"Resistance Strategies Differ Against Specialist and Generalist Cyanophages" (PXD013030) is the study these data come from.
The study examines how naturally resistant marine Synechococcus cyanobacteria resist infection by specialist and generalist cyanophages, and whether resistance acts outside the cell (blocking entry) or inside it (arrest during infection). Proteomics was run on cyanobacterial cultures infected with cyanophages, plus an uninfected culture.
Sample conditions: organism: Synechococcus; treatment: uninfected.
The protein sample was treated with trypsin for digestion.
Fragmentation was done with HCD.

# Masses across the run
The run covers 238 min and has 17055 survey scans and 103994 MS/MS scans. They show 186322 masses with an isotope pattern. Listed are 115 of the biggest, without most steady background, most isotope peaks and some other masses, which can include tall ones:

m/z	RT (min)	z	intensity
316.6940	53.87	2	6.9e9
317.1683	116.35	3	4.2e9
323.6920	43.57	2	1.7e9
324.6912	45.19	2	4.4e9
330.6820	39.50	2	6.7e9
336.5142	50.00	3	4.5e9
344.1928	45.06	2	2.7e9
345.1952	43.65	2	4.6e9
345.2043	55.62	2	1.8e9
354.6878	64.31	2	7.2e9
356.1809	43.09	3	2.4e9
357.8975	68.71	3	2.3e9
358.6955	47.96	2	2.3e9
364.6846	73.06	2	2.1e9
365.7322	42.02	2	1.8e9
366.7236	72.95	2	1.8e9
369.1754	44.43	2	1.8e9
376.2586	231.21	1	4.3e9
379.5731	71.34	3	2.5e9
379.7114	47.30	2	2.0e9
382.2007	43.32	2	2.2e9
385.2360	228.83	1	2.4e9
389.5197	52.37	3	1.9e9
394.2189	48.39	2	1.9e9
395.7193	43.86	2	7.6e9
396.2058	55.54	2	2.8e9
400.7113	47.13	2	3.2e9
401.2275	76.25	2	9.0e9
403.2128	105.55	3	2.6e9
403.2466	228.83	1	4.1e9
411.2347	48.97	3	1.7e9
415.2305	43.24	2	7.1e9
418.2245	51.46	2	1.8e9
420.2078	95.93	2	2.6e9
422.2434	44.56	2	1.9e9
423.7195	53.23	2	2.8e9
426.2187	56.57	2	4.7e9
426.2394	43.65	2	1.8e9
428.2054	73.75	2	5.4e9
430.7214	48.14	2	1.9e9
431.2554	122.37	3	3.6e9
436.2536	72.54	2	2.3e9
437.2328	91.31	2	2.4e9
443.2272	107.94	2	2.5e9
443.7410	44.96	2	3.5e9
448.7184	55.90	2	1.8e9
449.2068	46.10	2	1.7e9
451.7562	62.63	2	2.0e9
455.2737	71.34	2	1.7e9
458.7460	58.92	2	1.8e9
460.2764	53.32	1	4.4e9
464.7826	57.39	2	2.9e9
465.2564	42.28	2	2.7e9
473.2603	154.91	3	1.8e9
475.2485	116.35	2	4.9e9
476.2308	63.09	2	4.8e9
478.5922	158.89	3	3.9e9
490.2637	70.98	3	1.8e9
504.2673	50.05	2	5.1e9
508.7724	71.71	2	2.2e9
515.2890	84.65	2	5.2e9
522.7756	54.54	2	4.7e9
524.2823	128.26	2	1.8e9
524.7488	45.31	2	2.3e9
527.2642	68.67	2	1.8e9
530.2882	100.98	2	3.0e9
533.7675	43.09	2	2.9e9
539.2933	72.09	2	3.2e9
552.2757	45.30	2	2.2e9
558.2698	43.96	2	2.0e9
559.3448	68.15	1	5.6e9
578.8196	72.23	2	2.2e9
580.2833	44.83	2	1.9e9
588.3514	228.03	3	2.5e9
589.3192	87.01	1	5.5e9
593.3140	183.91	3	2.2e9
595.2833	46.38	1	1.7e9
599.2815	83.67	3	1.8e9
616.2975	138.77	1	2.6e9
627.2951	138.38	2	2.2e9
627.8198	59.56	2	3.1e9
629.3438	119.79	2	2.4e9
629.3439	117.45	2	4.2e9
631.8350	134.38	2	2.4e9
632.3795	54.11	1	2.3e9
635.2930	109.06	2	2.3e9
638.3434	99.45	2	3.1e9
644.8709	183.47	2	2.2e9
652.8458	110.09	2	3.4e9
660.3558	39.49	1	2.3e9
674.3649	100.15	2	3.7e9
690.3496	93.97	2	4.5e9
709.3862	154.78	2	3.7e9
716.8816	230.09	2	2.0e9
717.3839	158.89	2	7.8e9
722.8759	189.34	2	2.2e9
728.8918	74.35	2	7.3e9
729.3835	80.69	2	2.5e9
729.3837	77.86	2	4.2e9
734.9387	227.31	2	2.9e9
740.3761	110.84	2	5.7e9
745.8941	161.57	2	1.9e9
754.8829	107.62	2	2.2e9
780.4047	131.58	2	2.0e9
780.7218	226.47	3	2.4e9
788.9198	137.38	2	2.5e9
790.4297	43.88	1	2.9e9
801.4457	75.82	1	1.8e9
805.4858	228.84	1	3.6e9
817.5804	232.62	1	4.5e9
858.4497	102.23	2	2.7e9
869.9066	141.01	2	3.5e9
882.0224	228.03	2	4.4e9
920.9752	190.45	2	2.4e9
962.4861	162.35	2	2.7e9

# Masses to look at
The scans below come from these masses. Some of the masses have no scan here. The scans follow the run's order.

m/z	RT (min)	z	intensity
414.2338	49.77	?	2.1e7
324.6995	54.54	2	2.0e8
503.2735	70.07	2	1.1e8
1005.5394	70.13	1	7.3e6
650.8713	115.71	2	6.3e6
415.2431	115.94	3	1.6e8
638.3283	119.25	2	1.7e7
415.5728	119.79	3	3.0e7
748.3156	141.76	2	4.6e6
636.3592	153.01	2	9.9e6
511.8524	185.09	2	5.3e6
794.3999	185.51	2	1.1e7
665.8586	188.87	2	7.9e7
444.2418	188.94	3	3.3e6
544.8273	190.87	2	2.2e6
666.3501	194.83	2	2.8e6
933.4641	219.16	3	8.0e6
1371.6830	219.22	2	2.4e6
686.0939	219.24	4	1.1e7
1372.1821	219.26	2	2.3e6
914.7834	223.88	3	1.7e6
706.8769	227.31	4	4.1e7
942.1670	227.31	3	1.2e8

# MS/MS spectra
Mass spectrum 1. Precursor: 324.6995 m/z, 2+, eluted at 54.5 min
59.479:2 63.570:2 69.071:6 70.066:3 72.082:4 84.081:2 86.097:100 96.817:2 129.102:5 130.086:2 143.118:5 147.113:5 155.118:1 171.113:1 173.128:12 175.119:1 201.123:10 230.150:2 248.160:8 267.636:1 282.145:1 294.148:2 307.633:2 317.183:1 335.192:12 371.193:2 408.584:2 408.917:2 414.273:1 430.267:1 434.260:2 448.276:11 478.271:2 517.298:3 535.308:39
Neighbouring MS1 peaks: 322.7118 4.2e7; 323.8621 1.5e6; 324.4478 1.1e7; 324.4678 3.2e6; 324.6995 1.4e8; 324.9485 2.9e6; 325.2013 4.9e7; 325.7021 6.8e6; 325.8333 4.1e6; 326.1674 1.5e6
Proposed peptides: none found

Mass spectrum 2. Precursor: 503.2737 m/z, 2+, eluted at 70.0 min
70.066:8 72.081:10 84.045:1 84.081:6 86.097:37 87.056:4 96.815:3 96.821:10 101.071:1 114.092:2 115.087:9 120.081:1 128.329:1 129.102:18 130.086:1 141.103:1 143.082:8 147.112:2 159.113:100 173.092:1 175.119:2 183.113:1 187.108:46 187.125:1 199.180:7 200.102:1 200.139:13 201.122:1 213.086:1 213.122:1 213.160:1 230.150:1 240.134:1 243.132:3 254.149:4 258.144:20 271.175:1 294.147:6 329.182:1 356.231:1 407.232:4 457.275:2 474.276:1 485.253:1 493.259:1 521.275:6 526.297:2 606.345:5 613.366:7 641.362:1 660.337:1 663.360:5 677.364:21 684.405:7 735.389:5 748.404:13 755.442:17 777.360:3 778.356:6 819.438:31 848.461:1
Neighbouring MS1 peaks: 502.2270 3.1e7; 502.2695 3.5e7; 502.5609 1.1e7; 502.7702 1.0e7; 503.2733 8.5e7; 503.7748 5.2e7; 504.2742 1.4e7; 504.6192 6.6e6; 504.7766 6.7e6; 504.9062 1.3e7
Proposed peptides:
1. SVAAGVNLM[Oxidation]K	99%
Matched peaks:
  72.081 immonium V
  84.081 immonium K-NH3
  86.097 immonium L/I
  87.056 immonium N
  115.087 internal-AA-CO
  129.102 y1-H2O
  130.086 y1-NH3
  143.082 internal-AA
  147.112 y1
  159.113 a2
  187.108 b2
  200.102 internal-AAG
  230.150 a3
  240.134 b3-H2O
  258.144 b3
  294.147 y2
  329.182 b4
  407.232 y3
  457.275 y4-CH4SO
  521.275 y4
  613.366 y6-CH4SO
  660.337 y6-NH3
  677.364 y6
  684.405 y7-CH4SO
  748.404 y7
  755.442 y8-CH4SO
  819.438 y8

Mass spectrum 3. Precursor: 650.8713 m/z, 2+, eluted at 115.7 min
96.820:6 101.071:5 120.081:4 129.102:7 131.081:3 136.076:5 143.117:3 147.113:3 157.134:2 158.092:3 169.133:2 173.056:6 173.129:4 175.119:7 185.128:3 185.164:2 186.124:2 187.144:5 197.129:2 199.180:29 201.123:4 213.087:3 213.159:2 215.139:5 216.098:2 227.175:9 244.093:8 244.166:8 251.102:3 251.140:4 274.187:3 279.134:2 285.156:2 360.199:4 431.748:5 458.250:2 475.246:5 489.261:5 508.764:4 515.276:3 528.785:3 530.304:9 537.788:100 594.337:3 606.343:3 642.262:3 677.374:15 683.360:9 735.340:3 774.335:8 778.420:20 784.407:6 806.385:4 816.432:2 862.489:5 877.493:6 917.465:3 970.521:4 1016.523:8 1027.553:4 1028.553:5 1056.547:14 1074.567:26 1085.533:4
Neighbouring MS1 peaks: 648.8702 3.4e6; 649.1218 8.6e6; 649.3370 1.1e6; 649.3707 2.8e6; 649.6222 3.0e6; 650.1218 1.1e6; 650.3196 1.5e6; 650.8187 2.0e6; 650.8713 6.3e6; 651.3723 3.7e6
Proposed peptides:
1. LIPDK[Carbamidomethyl]ANLGFR	75%
Matched peaks:
  120.081 immonium F
  158.092 y1-NH3
  175.119 y1
  199.180 a2
  213.087 internal-PD
  227.175 b2
  285.156 internal-NLG
  431.748 y7²⁺
  489.261 y8²⁺
  528.785 y9-H2O²⁺
  537.788 y9²⁺
  677.374 y6
  862.489 y7
  1074.567 y9

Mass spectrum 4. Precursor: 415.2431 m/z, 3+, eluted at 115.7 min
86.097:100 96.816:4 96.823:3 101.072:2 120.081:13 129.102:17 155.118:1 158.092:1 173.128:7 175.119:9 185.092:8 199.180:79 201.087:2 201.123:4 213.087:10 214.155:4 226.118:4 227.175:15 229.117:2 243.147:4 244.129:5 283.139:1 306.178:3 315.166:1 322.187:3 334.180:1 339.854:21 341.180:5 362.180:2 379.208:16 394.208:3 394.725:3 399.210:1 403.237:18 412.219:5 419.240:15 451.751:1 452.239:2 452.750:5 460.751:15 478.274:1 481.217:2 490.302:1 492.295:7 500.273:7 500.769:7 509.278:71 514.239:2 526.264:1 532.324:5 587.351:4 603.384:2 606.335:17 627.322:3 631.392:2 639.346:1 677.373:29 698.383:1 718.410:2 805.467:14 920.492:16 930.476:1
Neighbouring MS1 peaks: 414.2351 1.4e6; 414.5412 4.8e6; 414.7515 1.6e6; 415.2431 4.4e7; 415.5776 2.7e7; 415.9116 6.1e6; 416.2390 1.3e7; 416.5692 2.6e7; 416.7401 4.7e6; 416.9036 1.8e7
Proposed peptides:
1. LIPDKANLGFR	99%
Matched peaks:
  86.097 immonium L/I
  120.081 immonium F
  158.092 y1-NH3
  175.119 y1
  185.092 internal-PD-CO
  199.180 a2
  213.087 internal-PD
  227.175 b2
  244.129 internal-DK
  315.166 internal-DKA
  322.187 y2
  339.854 y9³⁺
  341.180 internal-PDK
  362.180 y3-NH3
  379.208 y3
  394.725 y7-NH3²⁺
  403.237 y7²⁺
  412.219 internal-PDKA
  452.239 y8-NH3²⁺
  460.751 y8²⁺
  492.295 y4
  500.273 y9-H2O²⁺
  500.769 y9-NH3²⁺
  509.278 y9²⁺
  526.264 internal-PDKAN
  606.335 y5
  639.346 internal-PDKANL
  677.373 y6
  805.467 y7
  920.492 y8

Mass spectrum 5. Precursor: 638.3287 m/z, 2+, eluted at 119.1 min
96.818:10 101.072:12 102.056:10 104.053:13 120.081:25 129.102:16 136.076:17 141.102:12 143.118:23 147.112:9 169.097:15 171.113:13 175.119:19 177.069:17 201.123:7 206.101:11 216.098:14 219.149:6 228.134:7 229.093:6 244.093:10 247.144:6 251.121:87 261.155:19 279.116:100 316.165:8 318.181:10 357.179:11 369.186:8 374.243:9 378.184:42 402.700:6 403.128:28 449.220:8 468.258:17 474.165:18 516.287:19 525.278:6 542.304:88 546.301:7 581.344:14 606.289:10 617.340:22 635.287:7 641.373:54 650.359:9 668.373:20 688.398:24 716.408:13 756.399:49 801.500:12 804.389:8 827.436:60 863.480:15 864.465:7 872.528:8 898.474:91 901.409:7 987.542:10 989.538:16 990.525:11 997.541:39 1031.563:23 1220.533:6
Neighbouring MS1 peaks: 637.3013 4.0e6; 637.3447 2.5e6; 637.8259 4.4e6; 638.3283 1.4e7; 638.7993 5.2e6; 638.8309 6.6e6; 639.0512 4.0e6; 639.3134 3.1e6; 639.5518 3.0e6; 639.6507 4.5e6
Proposed peptides:
1. MFVAADVPAQAR	99%
Matched peaks:
  101.072 immonium Q
  104.053 immonium M
  120.081 immonium F
  141.102 internal-PA-CO
  143.118 internal-VA-CO
  169.097 internal-PA
  171.113 internal-VA
  175.119 y1
  219.149 internal-FV-CO
  247.144 internal-FV
  251.121 a2
  279.116 b2
  318.181 internal-FVA
  357.179 internal-VAAD
  378.184 b3
  449.220 b4
  525.278 y5-NH3
  542.304 y5
  635.287 b6
  641.373 y6
  756.399 y7
  827.436 y8
  898.474 y9
  997.541 y10

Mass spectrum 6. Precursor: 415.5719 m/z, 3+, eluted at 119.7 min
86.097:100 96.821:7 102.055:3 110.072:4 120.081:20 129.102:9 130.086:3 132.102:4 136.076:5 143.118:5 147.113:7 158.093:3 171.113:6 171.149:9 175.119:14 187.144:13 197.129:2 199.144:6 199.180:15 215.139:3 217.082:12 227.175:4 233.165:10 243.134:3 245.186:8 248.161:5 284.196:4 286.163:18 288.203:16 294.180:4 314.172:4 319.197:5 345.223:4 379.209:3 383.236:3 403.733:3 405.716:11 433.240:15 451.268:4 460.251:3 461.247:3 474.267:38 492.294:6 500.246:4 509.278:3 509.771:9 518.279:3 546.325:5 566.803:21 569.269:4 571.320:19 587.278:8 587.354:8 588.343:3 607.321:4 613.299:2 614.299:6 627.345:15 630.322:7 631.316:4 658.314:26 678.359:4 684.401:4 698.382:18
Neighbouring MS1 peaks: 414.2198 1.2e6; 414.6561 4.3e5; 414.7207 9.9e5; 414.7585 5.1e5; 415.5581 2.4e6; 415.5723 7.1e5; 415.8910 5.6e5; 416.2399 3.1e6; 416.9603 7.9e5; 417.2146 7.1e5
Compared with scan 4, the neutral mass is about 0.99 Da heavier. Shared peaks include scan 4's b2, y1, y3 and y4. Shifted by that mass, divided by the ion's charge: that scan's y5 to 607.321, y6 to 678.359, y7²⁺ to 403.733, y8²⁺ to 461.247, y9²⁺ to 509.771.
Proposed peptides:
1. LIPDKAN[Deamidated]LGFR	98%
Matched peaks:
  86.097 immonium L/I
  120.081 immonium F
  158.093 y1-NH3
  175.119 y1
  199.180 a2
  227.175 b2
  379.209 y3
  403.733 y7²⁺
  461.247 y8²⁺
  492.294 y4
  509.771 y9²⁺
  607.321 y5
  678.359 y6

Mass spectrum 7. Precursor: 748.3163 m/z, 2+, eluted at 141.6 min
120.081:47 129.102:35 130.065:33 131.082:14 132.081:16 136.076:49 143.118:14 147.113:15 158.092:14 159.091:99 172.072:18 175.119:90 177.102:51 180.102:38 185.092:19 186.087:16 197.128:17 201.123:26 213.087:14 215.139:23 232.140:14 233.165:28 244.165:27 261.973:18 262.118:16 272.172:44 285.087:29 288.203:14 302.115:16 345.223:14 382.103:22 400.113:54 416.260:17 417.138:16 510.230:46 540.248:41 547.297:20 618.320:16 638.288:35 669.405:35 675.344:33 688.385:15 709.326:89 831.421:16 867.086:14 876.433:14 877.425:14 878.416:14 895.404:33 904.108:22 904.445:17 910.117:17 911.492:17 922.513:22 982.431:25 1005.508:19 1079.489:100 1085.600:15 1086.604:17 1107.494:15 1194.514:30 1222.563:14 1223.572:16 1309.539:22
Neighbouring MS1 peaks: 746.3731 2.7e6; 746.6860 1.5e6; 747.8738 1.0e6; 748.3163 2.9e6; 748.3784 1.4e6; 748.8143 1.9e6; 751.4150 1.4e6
Proposed peptides:
1. WDDPSWAQGYDR	99%
Matched peaks:
  136.076 immonium Y
  158.092 y1-NH3
  159.091 immonium W
  175.119 y1
  302.115 b2
  417.138 b3
  510.230 y4
  540.248 y9²⁺
  638.288 y5
  709.326 y6
  895.404 y7
  982.431 y8
  1079.489 y9
  1194.514 y10
  1309.539 y11

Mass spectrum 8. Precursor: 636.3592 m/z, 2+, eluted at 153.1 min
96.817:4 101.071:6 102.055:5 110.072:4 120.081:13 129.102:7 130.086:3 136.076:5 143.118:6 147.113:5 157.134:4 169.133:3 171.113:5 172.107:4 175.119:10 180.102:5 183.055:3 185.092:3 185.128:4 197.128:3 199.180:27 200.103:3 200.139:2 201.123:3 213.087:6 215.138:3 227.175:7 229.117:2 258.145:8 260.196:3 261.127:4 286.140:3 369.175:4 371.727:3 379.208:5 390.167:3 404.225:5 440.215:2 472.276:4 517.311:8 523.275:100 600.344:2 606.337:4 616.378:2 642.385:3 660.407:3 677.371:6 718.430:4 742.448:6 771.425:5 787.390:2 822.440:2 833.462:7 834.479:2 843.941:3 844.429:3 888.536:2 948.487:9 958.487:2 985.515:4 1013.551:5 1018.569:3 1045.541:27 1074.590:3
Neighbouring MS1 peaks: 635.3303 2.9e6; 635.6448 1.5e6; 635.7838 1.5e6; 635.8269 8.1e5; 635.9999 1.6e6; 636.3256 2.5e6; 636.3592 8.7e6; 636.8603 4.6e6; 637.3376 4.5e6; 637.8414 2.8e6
Relative to scan 4, the neutral mass is about 28.00 Da heavier. The peaks in common include that scan's b2, y1, y3, y5 and y6. Moved by the same mass, divided by the ion's charge: scan 4's y7 to 833.462, y8 to 948.487, y9²⁺ to 523.275.
Proposed peptides:
1. LIPDK[Formyl]ANLGFR	90%
Matched peaks:
  120.081 immonium F
  143.118 internal-LG-CO
  171.113 internal-LG
  175.119 y1
  185.092 internal-PD-CO
  199.180 a2
  213.087 internal-PD
  227.175 b2
  369.175 internal-PDK[Formyl]
  379.208 y3
  440.215 internal-PDK[Formyl]A
  523.275 y9²⁺
  606.337 y5
  677.371 y6
  833.462 y7
  948.487 y8
  1045.541 y9

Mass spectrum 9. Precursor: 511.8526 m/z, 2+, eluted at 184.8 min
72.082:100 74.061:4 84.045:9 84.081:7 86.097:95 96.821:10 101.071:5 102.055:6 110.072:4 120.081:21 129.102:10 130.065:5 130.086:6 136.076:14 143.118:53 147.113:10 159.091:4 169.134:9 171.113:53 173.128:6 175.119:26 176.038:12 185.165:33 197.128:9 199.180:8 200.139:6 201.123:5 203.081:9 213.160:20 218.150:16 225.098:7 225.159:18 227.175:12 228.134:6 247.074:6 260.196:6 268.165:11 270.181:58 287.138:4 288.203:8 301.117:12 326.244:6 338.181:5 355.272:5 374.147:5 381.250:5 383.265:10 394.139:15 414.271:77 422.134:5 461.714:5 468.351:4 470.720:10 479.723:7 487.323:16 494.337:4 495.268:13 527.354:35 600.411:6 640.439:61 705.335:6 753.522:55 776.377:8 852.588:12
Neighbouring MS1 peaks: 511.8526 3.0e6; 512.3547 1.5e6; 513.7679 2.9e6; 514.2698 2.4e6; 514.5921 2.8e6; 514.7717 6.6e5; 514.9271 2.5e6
Proposed peptides:
1. GLVLLLPVAK	99%
Matched peaks:
  72.082 immonium V
  84.081 immonium K-NH3
  86.097 immonium L/I
  129.102 y1-H2O
  130.086 y1-NH3
  143.118 a2
  147.113 y1
  169.134 internal-PV-CO
  171.113 b2
  185.165 internal-LV-CO
  197.128 internal-PV
  199.180 internal-LL-CO
  200.139 y2-H2O
  201.123 y2-NH3
  213.160 internal-LV
  218.150 y2
  227.175 internal-LL
  268.165 internal-PVA
  270.181 b3
  326.244 internal-LVL
  355.272 a4
  381.250 internal-LPVA
  383.265 b4
  414.271 y4
  527.354 y5
  640.439 y6
  753.522 y7
  852.588 y8

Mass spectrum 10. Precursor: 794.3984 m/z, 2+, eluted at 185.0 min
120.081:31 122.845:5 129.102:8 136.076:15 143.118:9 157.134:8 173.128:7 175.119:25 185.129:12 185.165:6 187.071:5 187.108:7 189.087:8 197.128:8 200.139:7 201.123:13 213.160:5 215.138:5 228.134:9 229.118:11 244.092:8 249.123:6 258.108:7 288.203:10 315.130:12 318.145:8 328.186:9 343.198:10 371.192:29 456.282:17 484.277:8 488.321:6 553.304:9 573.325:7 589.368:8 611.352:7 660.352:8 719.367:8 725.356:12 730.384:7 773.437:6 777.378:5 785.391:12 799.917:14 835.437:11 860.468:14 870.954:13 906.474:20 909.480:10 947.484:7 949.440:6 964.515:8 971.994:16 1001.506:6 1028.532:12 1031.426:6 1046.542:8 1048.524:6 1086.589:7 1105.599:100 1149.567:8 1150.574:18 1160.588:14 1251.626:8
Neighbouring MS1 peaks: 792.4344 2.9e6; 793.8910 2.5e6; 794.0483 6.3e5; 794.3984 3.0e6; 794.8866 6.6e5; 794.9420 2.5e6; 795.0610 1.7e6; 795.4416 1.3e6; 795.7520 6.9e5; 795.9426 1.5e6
Proposed peptides:
1. QDAINWSLSGPMLR	99%
Matched peaks:
  175.119 y1
  244.092 b2
  288.203 y2
  315.130 b3
  573.325 y5
  660.352 y6
  730.384 y13²⁺
  773.437 y7
  785.391 prec-H2O²⁺
  860.468 y8
  1028.532 y9-H2O
  1046.542 y9
  1160.588 y10

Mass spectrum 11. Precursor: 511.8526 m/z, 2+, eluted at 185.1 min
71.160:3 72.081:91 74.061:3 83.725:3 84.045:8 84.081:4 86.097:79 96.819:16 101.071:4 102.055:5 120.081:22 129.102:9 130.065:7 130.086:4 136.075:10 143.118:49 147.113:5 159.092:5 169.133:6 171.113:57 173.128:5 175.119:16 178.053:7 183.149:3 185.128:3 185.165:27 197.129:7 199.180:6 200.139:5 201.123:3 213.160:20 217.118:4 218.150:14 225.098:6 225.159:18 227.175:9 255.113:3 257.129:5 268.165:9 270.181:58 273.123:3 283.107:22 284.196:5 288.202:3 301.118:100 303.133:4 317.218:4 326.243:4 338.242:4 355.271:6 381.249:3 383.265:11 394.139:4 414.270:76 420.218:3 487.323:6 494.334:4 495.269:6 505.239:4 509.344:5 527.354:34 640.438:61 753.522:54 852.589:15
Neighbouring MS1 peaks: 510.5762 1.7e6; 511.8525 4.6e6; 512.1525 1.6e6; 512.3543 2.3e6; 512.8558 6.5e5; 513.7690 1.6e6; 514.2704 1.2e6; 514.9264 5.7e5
The same precursor as scan 9 and at about the same time. Recurring here: that scan's b4, y1, y2, y4, y5, y6, y7 and y8.
Proposed peptides:
1. GLVLLLPVAK	99%
Matched peaks:
  72.081 immonium V
  84.081 immonium K-NH3
  86.097 immonium L/I
  129.102 y1-H2O
  130.086 y1-NH3
  143.118 a2
  147.113 y1
  169.133 internal-PV-CO
  171.113 b2
  185.165 internal-LV-CO
  197.129 internal-PV
  199.180 internal-LL-CO
  200.139 y2-H2O
  201.123 y2-NH3
  213.160 internal-LV
  218.150 y2
  227.175 internal-LL
  268.165 internal-PVA
  270.181 b3
  317.218 y3
  326.243 internal-LVL
  355.271 a4
  381.249 internal-LPVA
  383.265 b4
  414.270 y4
  527.354 y5
  640.438 y6
  753.522 y7
  852.589 y8

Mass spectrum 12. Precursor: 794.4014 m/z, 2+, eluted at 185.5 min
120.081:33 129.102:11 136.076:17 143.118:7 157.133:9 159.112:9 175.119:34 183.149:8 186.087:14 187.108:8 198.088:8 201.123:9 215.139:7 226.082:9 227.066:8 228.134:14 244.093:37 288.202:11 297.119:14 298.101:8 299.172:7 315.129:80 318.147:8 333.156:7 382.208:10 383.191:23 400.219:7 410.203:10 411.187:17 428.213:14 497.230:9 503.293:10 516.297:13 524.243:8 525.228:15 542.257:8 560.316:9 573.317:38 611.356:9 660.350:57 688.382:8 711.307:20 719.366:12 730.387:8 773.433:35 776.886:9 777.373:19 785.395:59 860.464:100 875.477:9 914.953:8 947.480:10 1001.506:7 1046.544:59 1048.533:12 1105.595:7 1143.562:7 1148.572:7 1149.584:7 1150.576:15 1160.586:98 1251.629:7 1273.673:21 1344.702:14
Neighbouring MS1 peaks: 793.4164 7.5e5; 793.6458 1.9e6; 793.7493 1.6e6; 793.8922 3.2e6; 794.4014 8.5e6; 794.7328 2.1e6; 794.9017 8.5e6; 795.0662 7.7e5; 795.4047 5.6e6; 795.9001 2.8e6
Same precursor as scan 10 and at about the same time. The peaks in common include scan 10's y1, y2, y5, y6, y7, y8, y9 and y10.
Proposed peptides:
1. QDAINWSLSGPMLR	99%
Matched peaks:
  175.119 y1
  201.123 internal-SL
  226.082 b2-H2O
  227.066 b2-NH3
  228.134 internal-IN
  244.093 b2
  288.202 y2
  297.119 b3-H2O
  298.101 b3-NH3
  299.172 internal-AIN
  315.129 b3
  400.219 a4
  410.203 b4-H2O
  411.187 b4-NH3
  428.213 b4
  516.297 y4
  524.243 b5-H2O
  525.228 b5-NH3
  542.257 b5
  573.317 y5
  660.350 y6
  711.307 b6-NH3
  773.433 y7
  785.395 prec-H2O²⁺
  860.464 y8
  1046.544 y9
  1143.562 y10-NH3
  1160.586 y10
  1273.673 y11
  1344.702 y12

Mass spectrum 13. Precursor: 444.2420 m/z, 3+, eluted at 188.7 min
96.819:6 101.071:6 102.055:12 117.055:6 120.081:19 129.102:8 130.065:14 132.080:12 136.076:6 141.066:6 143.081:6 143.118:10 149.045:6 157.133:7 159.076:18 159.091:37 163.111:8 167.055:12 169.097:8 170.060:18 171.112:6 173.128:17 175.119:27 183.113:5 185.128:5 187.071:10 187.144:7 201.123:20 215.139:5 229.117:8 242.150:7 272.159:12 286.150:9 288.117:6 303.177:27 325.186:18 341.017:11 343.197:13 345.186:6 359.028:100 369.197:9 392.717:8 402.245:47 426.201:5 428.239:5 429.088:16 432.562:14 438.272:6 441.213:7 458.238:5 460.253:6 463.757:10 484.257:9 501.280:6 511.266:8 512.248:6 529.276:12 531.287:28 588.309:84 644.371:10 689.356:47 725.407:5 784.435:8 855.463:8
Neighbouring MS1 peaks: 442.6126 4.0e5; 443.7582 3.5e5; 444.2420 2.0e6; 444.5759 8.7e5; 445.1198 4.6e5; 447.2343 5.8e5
Proposed peptides:
1. WSLAALTGEVQR	99%
Matched peaks:
  101.071 immonium Q
  102.055 immonium E
  141.066 internal-TG-H2O
  143.081 internal-AA
  157.133 internal-LA-CO
  159.076 internal-TG
  159.091 immonium W
  173.128 internal-SL-CO
  175.119 y1
  183.113 internal-SL-H2O
  185.128 internal-LA
  187.071 internal-GE
  187.144 internal-LT-CO
  201.123 internal-SL
  215.139 internal-LT
  229.117 internal-EV
  272.159 internal-SLA
  286.150 y2-NH3
  288.117 internal-TGE
  303.177 y2
  343.197 internal-SLAA
  345.186 y6²⁺
  392.717 y7-H2O²⁺
  402.245 y3
  428.239 y8-H2O²⁺
  458.238 b4
  463.757 y9-H2O²⁺
  501.280 a5
  511.266 b5-H2O
  529.276 b5
  531.287 y4
  588.309 y5
  689.356 y6
  784.435 y7-H2O
  855.463 y8-H2O

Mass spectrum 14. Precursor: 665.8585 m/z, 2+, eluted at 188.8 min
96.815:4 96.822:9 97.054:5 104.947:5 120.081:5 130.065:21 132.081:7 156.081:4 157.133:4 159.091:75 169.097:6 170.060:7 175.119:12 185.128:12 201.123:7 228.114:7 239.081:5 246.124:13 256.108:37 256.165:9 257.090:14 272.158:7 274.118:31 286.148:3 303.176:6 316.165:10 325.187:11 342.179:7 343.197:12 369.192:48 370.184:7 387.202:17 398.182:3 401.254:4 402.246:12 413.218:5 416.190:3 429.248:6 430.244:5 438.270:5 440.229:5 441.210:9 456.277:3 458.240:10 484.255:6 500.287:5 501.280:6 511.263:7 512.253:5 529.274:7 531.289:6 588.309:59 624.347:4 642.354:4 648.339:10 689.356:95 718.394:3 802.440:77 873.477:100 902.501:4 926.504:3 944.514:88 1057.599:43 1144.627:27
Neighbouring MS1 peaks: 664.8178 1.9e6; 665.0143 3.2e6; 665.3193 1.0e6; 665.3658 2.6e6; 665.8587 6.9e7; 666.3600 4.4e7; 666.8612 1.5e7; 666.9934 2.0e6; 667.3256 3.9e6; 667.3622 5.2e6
The same neutral mass as scan 13, at another charge and at about the same time. Shared peaks include scan 13's b4, b5, y1, y2, y3, y4, y5 and y6.
Proposed peptides:
1. WSLAALTGEVQR	99%
Matched peaks:
  157.133 internal-LA-CO
  159.091 immonium W
  175.119 y1
  185.128 internal-LA
  201.123 internal-SL
  246.124 a2
  256.108 b2-H2O
  256.165 internal-LAA
  272.158 internal-SLA
  274.118 b2
  286.148 y2-NH3
  303.176 y2
  343.197 internal-SLAA
  369.192 b3-H2O
  387.202 b3
  402.246 y3
  430.244 a4
  440.229 b4-H2O
  458.240 b4
  501.280 a5
  511.263 b5-H2O
  529.274 b5
  531.289 y4
  588.309 y5
  624.347 b6-H2O
  642.354 b6
  689.356 y6
  802.440 y7
  873.477 y8
  926.504 y9-H2O
  944.514 y9
  1057.599 y10
  1144.627 y11

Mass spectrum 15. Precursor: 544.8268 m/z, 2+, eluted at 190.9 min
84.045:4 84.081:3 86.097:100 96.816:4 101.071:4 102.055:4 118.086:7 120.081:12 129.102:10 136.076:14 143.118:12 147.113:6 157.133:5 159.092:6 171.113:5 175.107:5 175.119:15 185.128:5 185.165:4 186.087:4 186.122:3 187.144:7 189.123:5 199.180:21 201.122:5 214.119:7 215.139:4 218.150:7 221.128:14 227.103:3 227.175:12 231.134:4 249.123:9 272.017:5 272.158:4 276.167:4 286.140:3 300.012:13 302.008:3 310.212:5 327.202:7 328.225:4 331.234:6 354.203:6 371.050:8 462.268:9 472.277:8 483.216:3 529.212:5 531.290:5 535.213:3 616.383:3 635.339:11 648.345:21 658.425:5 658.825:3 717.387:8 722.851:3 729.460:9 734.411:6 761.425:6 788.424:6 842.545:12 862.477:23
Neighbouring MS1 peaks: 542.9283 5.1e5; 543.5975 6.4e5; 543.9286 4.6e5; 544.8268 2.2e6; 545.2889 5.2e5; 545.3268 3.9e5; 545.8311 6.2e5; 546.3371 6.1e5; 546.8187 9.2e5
Proposed peptides:
1. LLTLWSLSR	99%
Matched peaks:
  86.097 immonium L/I
  159.092 immonium W
  175.119 y1
  187.144 internal-LT-CO
  199.180 a2
  201.122 internal-SL
  215.139 internal-LT
  227.175 b2
  310.212 b3-H2O
  328.225 b3
  462.268 y4
  648.345 y5
  761.425 y6
  862.477 y7

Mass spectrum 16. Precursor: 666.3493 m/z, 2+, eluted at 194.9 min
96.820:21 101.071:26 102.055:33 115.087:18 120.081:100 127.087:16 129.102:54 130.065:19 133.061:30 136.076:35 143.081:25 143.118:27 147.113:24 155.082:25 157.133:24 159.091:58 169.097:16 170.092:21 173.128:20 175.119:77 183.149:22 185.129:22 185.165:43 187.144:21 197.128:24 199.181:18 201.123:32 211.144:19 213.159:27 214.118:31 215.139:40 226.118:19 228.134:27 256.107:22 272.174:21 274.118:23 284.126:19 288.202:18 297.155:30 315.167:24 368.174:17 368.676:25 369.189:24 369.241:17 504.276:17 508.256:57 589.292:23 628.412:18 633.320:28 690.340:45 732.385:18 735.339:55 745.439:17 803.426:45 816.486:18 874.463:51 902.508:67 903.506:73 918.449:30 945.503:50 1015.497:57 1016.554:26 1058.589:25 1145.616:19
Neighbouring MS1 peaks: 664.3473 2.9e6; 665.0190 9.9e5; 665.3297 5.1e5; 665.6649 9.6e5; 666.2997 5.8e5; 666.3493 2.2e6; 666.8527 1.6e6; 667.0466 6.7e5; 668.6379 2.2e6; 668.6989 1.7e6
Relative to scan 13, the neutral mass is about 0.98 Da heavier. The peaks in common include that scan's y1. Shifted by that mass: that scan's y5 to 589.292, y6 to 690.340.
Proposed peptides:
1. WSLAALTGEVQ[Deamidated]R	95%
Matched peaks:
  102.055 immonium E
  159.091 immonium W
  175.119 y1
  256.107 b2-H2O
  274.118 b2
  369.189 b3-H2O
  589.292 y5
  690.340 y6
  803.426 y7
  874.463 y8
  945.503 y9
  1058.589 y10
  1145.616 y11

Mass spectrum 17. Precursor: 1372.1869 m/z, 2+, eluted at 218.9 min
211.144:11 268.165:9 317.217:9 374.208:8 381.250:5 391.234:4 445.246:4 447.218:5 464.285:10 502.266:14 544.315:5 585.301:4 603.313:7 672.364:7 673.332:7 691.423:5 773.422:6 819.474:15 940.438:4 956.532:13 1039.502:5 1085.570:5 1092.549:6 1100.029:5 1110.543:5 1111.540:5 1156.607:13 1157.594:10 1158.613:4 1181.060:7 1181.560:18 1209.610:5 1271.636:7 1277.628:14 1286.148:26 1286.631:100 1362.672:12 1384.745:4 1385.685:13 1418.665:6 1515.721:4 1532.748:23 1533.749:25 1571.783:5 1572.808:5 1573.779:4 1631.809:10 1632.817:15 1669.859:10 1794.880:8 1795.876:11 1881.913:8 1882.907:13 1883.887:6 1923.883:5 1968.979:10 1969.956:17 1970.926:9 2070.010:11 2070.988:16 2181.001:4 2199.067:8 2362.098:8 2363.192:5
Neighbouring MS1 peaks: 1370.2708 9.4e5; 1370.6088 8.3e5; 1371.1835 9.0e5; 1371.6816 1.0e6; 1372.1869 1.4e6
Proposed peptides:
1. AVPIYQTSSYVFNDAEHGANLFGLK with an M+2 precursor	98%
Matched peaks:
  211.144 internal-PI
  268.165 b3
  317.217 y3
  374.208 internal-PIY
  381.250 b4
  464.285 y4
  502.266 internal-PIYQ
  544.315 b5
  603.313 internal-PIYQT
  672.364 b6
  691.423 y6
  773.422 b7
  819.474 y8
  956.532 y9
  1085.570 y10
  1092.549 b10-H2O
  1110.543 b10
  1111.540 b10+i
  1156.607 y11
  1181.060 y21²⁺
  1181.560 y21²⁺+i
  1209.610 b11
  1271.636 y12
  1277.628 y23-NH3²⁺
  1286.148 y23²⁺
  1362.672 prec-NH3²⁺
  1385.685 y13
  1515.721 y14-NH3
  1532.748 y14
  1533.749 y14+i
  1631.809 y15
  1632.817 y15+i
  1794.880 y16
  1795.876 y16+i
  1881.913 y17
  1882.907 y17+i
  1968.979 y18
  2070.010 y19
  2181.001 y20-NH3

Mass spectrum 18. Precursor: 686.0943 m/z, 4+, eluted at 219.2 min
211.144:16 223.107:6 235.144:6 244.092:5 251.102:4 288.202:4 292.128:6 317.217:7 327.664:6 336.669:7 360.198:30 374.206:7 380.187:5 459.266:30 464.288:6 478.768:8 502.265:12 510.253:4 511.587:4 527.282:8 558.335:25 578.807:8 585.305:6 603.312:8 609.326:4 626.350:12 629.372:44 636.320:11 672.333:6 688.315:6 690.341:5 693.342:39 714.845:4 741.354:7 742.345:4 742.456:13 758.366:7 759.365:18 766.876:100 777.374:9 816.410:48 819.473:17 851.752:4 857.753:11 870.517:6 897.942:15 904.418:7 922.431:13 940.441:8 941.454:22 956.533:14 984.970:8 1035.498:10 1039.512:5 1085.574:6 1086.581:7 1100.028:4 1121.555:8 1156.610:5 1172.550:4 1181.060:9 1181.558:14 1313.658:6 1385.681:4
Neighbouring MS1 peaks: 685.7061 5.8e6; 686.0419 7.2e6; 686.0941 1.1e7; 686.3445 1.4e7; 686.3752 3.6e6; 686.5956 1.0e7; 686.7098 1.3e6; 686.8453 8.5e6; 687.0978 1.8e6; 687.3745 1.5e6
Proposed peptides:
1. AVPIYQTSSYVFNDAEHGANLFGLK	99%
Matched peaks:
  211.144 internal-PI
  223.107 internal-SY-CO
  251.102 internal-SY
  292.128 internal-YQ
  317.217 y3
  374.206 internal-PIY
  464.288 y4
  478.768 y9²⁺
  502.265 internal-PIYQ
  511.587 y14³⁺
  578.807 y11²⁺
  603.312 internal-PIYQT
  636.320 y12²⁺
  690.341 internal-PIYQTS
  693.342 y13²⁺
  758.366 y14-NH3²⁺
  766.876 y14²⁺
  816.410 y15²⁺
  819.473 y8
  857.753 y23³⁺
  897.942 y16²⁺
  941.454 y17²⁺
  956.533 y9
  984.970 y18²⁺
  1035.498 y19²⁺
  1085.574 y10
  1156.610 y11
  1172.550 y21-NH3²⁺
  1181.060 y21²⁺
  1181.558 y21²⁺+i
  1385.681 y13
Probable co-eluting peptide: GLDQLVTLESEQIAVVGAGR [z=3] - y4 360.198, y5 459.266, b5 527.282, y6 558.335, b6 626.350, y7 629.372, y8 742.456, y9 870.517, y11 1086.581, b12 1313.658

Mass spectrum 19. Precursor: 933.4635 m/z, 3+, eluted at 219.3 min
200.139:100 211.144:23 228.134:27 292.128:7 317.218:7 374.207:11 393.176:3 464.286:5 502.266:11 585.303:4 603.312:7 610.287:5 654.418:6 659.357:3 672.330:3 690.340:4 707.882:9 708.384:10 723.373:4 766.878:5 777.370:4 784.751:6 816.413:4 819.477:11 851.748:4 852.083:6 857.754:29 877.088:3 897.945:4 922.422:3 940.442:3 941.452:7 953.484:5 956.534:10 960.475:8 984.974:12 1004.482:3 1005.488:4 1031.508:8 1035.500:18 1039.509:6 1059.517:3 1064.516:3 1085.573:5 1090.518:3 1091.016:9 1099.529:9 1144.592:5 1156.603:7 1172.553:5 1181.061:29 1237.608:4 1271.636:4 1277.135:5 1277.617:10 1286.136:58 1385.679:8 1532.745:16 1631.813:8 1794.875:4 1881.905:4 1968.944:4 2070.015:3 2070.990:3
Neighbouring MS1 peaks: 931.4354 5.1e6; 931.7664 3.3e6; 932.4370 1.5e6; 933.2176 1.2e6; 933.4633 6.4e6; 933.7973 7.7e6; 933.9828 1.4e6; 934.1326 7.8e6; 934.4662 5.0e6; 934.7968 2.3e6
Proposed peptides: not identified

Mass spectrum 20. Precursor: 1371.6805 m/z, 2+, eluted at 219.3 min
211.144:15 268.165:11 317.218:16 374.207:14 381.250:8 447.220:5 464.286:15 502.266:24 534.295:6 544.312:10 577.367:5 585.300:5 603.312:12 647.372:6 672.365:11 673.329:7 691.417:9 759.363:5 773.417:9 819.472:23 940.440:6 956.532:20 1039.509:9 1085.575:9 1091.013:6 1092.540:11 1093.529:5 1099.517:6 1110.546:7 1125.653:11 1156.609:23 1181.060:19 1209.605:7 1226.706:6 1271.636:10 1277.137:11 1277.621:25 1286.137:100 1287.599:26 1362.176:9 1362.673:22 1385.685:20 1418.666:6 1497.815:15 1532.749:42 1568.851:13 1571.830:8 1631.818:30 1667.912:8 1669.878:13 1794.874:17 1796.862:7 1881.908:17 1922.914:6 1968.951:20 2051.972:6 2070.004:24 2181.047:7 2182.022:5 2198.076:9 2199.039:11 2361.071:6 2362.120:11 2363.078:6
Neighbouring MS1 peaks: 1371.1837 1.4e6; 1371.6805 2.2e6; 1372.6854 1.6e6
Proposed peptides:
1. AVPIYQTSSYVFNDAEHGANLFGLK with an M+1 precursor	99%
Matched peaks:
  211.144 internal-PI
  268.165 b3
  317.218 y3
  374.207 internal-PIY
  381.250 b4
  464.286 y4
  502.266 internal-PIYQ
  544.312 b5
  577.367 y5
  603.312 internal-PIYQT
  672.365 b6
  691.417 y6
  773.417 b7
  819.472 y8
  956.532 y9
  1085.575 y10
  1091.013 y20-NH3²⁺
  1092.540 b10-H2O
  1093.529 b10-NH3
  1099.517 y20²⁺
  1110.546 b10
  1156.609 y11
  1181.060 y21²⁺
  1209.605 b11
  1271.636 y12
  1277.137 y23-H2O²⁺
  1277.621 y23-NH3²⁺
  1286.137 y23²⁺
  1362.176 prec-H2O²⁺
  1362.673 prec-NH3²⁺
  1385.685 y13
  1532.749 y14
  1631.818 y15
  1794.874 y16
  1881.908 y17
  1922.914 b17
  1968.951 y18
  2051.972 y19-H2O
  2070.004 y19
  2181.047 y20-NH3
  2198.076 y20

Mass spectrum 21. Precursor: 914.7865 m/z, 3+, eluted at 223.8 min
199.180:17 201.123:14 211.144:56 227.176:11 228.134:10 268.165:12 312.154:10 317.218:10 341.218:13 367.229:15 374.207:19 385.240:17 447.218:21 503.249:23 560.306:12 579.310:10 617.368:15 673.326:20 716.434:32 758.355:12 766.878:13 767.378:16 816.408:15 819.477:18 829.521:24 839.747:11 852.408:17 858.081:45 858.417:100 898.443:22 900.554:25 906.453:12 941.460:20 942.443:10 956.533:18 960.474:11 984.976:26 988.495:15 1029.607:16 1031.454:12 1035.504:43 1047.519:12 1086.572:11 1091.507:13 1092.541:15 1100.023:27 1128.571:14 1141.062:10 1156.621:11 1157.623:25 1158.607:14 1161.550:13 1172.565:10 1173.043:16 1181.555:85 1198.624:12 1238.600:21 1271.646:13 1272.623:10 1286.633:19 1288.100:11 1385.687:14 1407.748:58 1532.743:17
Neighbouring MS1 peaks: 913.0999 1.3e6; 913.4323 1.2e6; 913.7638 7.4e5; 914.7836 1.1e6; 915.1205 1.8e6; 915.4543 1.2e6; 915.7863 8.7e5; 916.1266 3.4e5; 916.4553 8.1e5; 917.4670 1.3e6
Compared with scan 18, the neutral mass is about 0.99 Da heavier. The peaks in common include that scan's y9, y11, y13, y14²⁺, y15²⁺, y17²⁺, y18²⁺ and y19²⁺. Shifted by that mass, divided by the ion's charge: scan 18's y21²⁺ to 1181.555, y23³⁺ to 858.081.
Proposed peptides:
1. AVPIYQ[Deamidated]TSSYVFNDAEHGANLFGLK	98%
Matched peaks:
  268.165 b3
  317.218 y3
  374.207 internal-PIY
  503.249 internal-PIYQ[Deamidated]
  758.355 y14-NH3²⁺
  766.878 y14²⁺
  767.378 y14²⁺+i
  816.408 y15²⁺
  819.477 y8
  858.081 y23³⁺
  858.417 y23³⁺+i
  941.460 y17²⁺
  956.533 y9
  984.976 y18²⁺
  1035.504 y19²⁺
  1091.507 y20-NH3²⁺
  1100.023 y20²⁺
  1156.621 y11
  1172.565 y21-H2O²⁺
  1173.043 y21-NH3²⁺
  1181.555 y21²⁺
  1271.646 y12
  1286.633 y23²⁺
  1385.687 y13
  1532.743 y14

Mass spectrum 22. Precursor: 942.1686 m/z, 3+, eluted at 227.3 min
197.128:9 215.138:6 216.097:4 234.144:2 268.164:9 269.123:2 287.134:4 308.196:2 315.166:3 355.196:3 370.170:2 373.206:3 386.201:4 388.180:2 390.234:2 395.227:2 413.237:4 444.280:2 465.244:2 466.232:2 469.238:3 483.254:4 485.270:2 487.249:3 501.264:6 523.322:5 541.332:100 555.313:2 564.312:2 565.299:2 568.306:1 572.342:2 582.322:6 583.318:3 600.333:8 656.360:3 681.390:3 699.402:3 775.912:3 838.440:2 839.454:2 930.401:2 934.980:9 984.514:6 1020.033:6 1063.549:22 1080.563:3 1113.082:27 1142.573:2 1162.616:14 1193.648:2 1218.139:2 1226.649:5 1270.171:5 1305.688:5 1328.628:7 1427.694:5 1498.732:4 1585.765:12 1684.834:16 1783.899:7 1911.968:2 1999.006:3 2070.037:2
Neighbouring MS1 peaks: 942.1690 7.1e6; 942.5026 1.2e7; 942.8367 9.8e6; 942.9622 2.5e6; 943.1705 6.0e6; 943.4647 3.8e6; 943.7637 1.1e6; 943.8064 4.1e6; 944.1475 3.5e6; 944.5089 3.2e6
Proposed peptides:
1. LTASQVVSAVGEVLAERDTEIDPPLSK	99%
Matched peaks:
  197.128 b2-H2O
  215.138 b2
  216.097 internal-SQ
  234.144 y2
  268.164 b3-H2O
  269.123 internal-ASQ-H2O
  287.134 internal-ASQ
  308.196 internal-PPL
  315.166 internal-SQV
  355.196 b4-H2O
  373.206 b4
  386.201 internal-ASQV
  388.180 internal-TASQ
  395.227 internal-PPLS
  413.237 internal-EVLA
  444.280 y4
  483.254 b5-H2O
  501.264 b5
  523.322 y5-H2O
  541.332 y5
  582.322 b6-H2O
  600.333 b6
  656.360 y6
  681.390 b7-H2O
  699.402 b7
  839.454 b9-H2O
  934.980 y17²⁺
  984.514 y18²⁺
  1020.033 y19²⁺
  1063.549 y20²⁺
  1113.082 y21²⁺
  1142.573 b22²⁺
  1162.616 y22²⁺
  1218.139 y23-NH3²⁺
  1226.649 y23²⁺
  1270.171 y24²⁺
  1305.688 y25²⁺

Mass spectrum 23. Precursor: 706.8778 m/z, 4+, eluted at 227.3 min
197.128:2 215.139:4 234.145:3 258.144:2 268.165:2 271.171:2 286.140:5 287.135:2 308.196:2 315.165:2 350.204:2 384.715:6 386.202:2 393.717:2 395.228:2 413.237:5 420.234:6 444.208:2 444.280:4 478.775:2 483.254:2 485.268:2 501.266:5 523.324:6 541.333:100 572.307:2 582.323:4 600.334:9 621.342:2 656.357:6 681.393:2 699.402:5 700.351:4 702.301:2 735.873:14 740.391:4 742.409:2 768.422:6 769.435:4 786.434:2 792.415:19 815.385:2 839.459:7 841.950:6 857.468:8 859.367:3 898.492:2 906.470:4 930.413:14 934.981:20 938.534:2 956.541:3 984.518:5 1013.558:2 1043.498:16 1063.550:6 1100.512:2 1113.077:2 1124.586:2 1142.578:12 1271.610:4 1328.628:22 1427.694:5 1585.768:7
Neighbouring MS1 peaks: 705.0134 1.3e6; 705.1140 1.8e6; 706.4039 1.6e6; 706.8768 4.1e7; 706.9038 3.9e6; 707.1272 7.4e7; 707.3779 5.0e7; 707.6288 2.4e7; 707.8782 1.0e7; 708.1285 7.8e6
Same neutral mass as scan 22, in a different charge state and at about the same time. The peaks in common include scan 22's y2, y4, y5, y6, y17²⁺, y18²⁺, y20²⁺ and y21²⁺.
Proposed peptides:
1. LTASQVVSAVGEVLAERDTEIDPPLSK	99%
Matched peaks:
  197.128 b2-H2O
  215.139 b2
  234.145 y2
  258.144 internal-VSA
  268.165 b3-H2O
  271.171 y5²⁺
  286.140 internal-VGE
  287.135 internal-ASQ
  308.196 internal-PPL
  315.165 internal-SQV
  386.202 internal-ASQV
  395.228 internal-PPLS
  413.237 internal-EVLA
  444.280 y4
  483.254 b5-H2O
  501.266 b5
  523.324 y5-H2O
  541.333 y5
  582.323 b6-H2O
  600.334 b6
  656.357 y6
  681.393 b7-H2O
  699.402 b7
  700.351 y12²⁺
  735.873 y13²⁺
  768.422 b8-H2O
  786.434 b8
  792.415 y14²⁺
  839.459 b9-H2O
  841.950 y15²⁺
  857.468 b9
  898.492 y8
  906.470 y16²⁺
  934.981 y17²⁺
  938.534 b10-H2O
  956.541 b10
  984.518 y18²⁺
  1013.558 b11
  1063.550 y20²⁺
  1113.077 y21²⁺
  1124.586 b12-H2O
  1142.578 b22²⁺

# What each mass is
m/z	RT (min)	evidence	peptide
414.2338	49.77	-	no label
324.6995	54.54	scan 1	no label
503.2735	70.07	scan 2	SVAAGVNLM[Oxidation]K
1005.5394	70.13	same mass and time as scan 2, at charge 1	SVAAGVNLM[Oxidation]K
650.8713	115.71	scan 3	LIPDK[Carbamidomethyl]ANLGFR (uncertain)
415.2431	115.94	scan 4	LIPDKANLGFR
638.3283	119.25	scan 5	MFVAADVPAQAR
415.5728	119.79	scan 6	LIPDKAN[Deamidated]LGFR
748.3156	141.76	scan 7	WDDPSWAQGYDR
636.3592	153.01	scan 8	LIPDK[Formyl]ANLGFR
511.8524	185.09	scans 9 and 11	GLVLLLPVAK
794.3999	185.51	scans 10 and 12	QDAINWSLSGPMLR
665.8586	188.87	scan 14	WSLAALTGEVQR
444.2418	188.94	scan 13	WSLAALTGEVQR
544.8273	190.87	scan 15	LLTLWSLSR
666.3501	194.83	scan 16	WSLAALTGEVQ[Deamidated]R
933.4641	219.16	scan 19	no label
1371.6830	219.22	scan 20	AVPIYQTSSYVFNDAEHGANLFGLK with an M+1 precursor
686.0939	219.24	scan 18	AVPIYQTSSYVFNDAEHGANLFGLK
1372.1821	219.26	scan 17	AVPIYQTSSYVFNDAEHGANLFGLK with an M+2 precursor
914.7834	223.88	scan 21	AVPIYQ[Deamidated]TSSYVFNDAEHGANLFGLK
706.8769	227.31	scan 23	LTASQVVSAVGEVLAERDTEIDPPLSK
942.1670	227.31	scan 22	LTASQVVSAVGEVLAERDTEIDPPLSK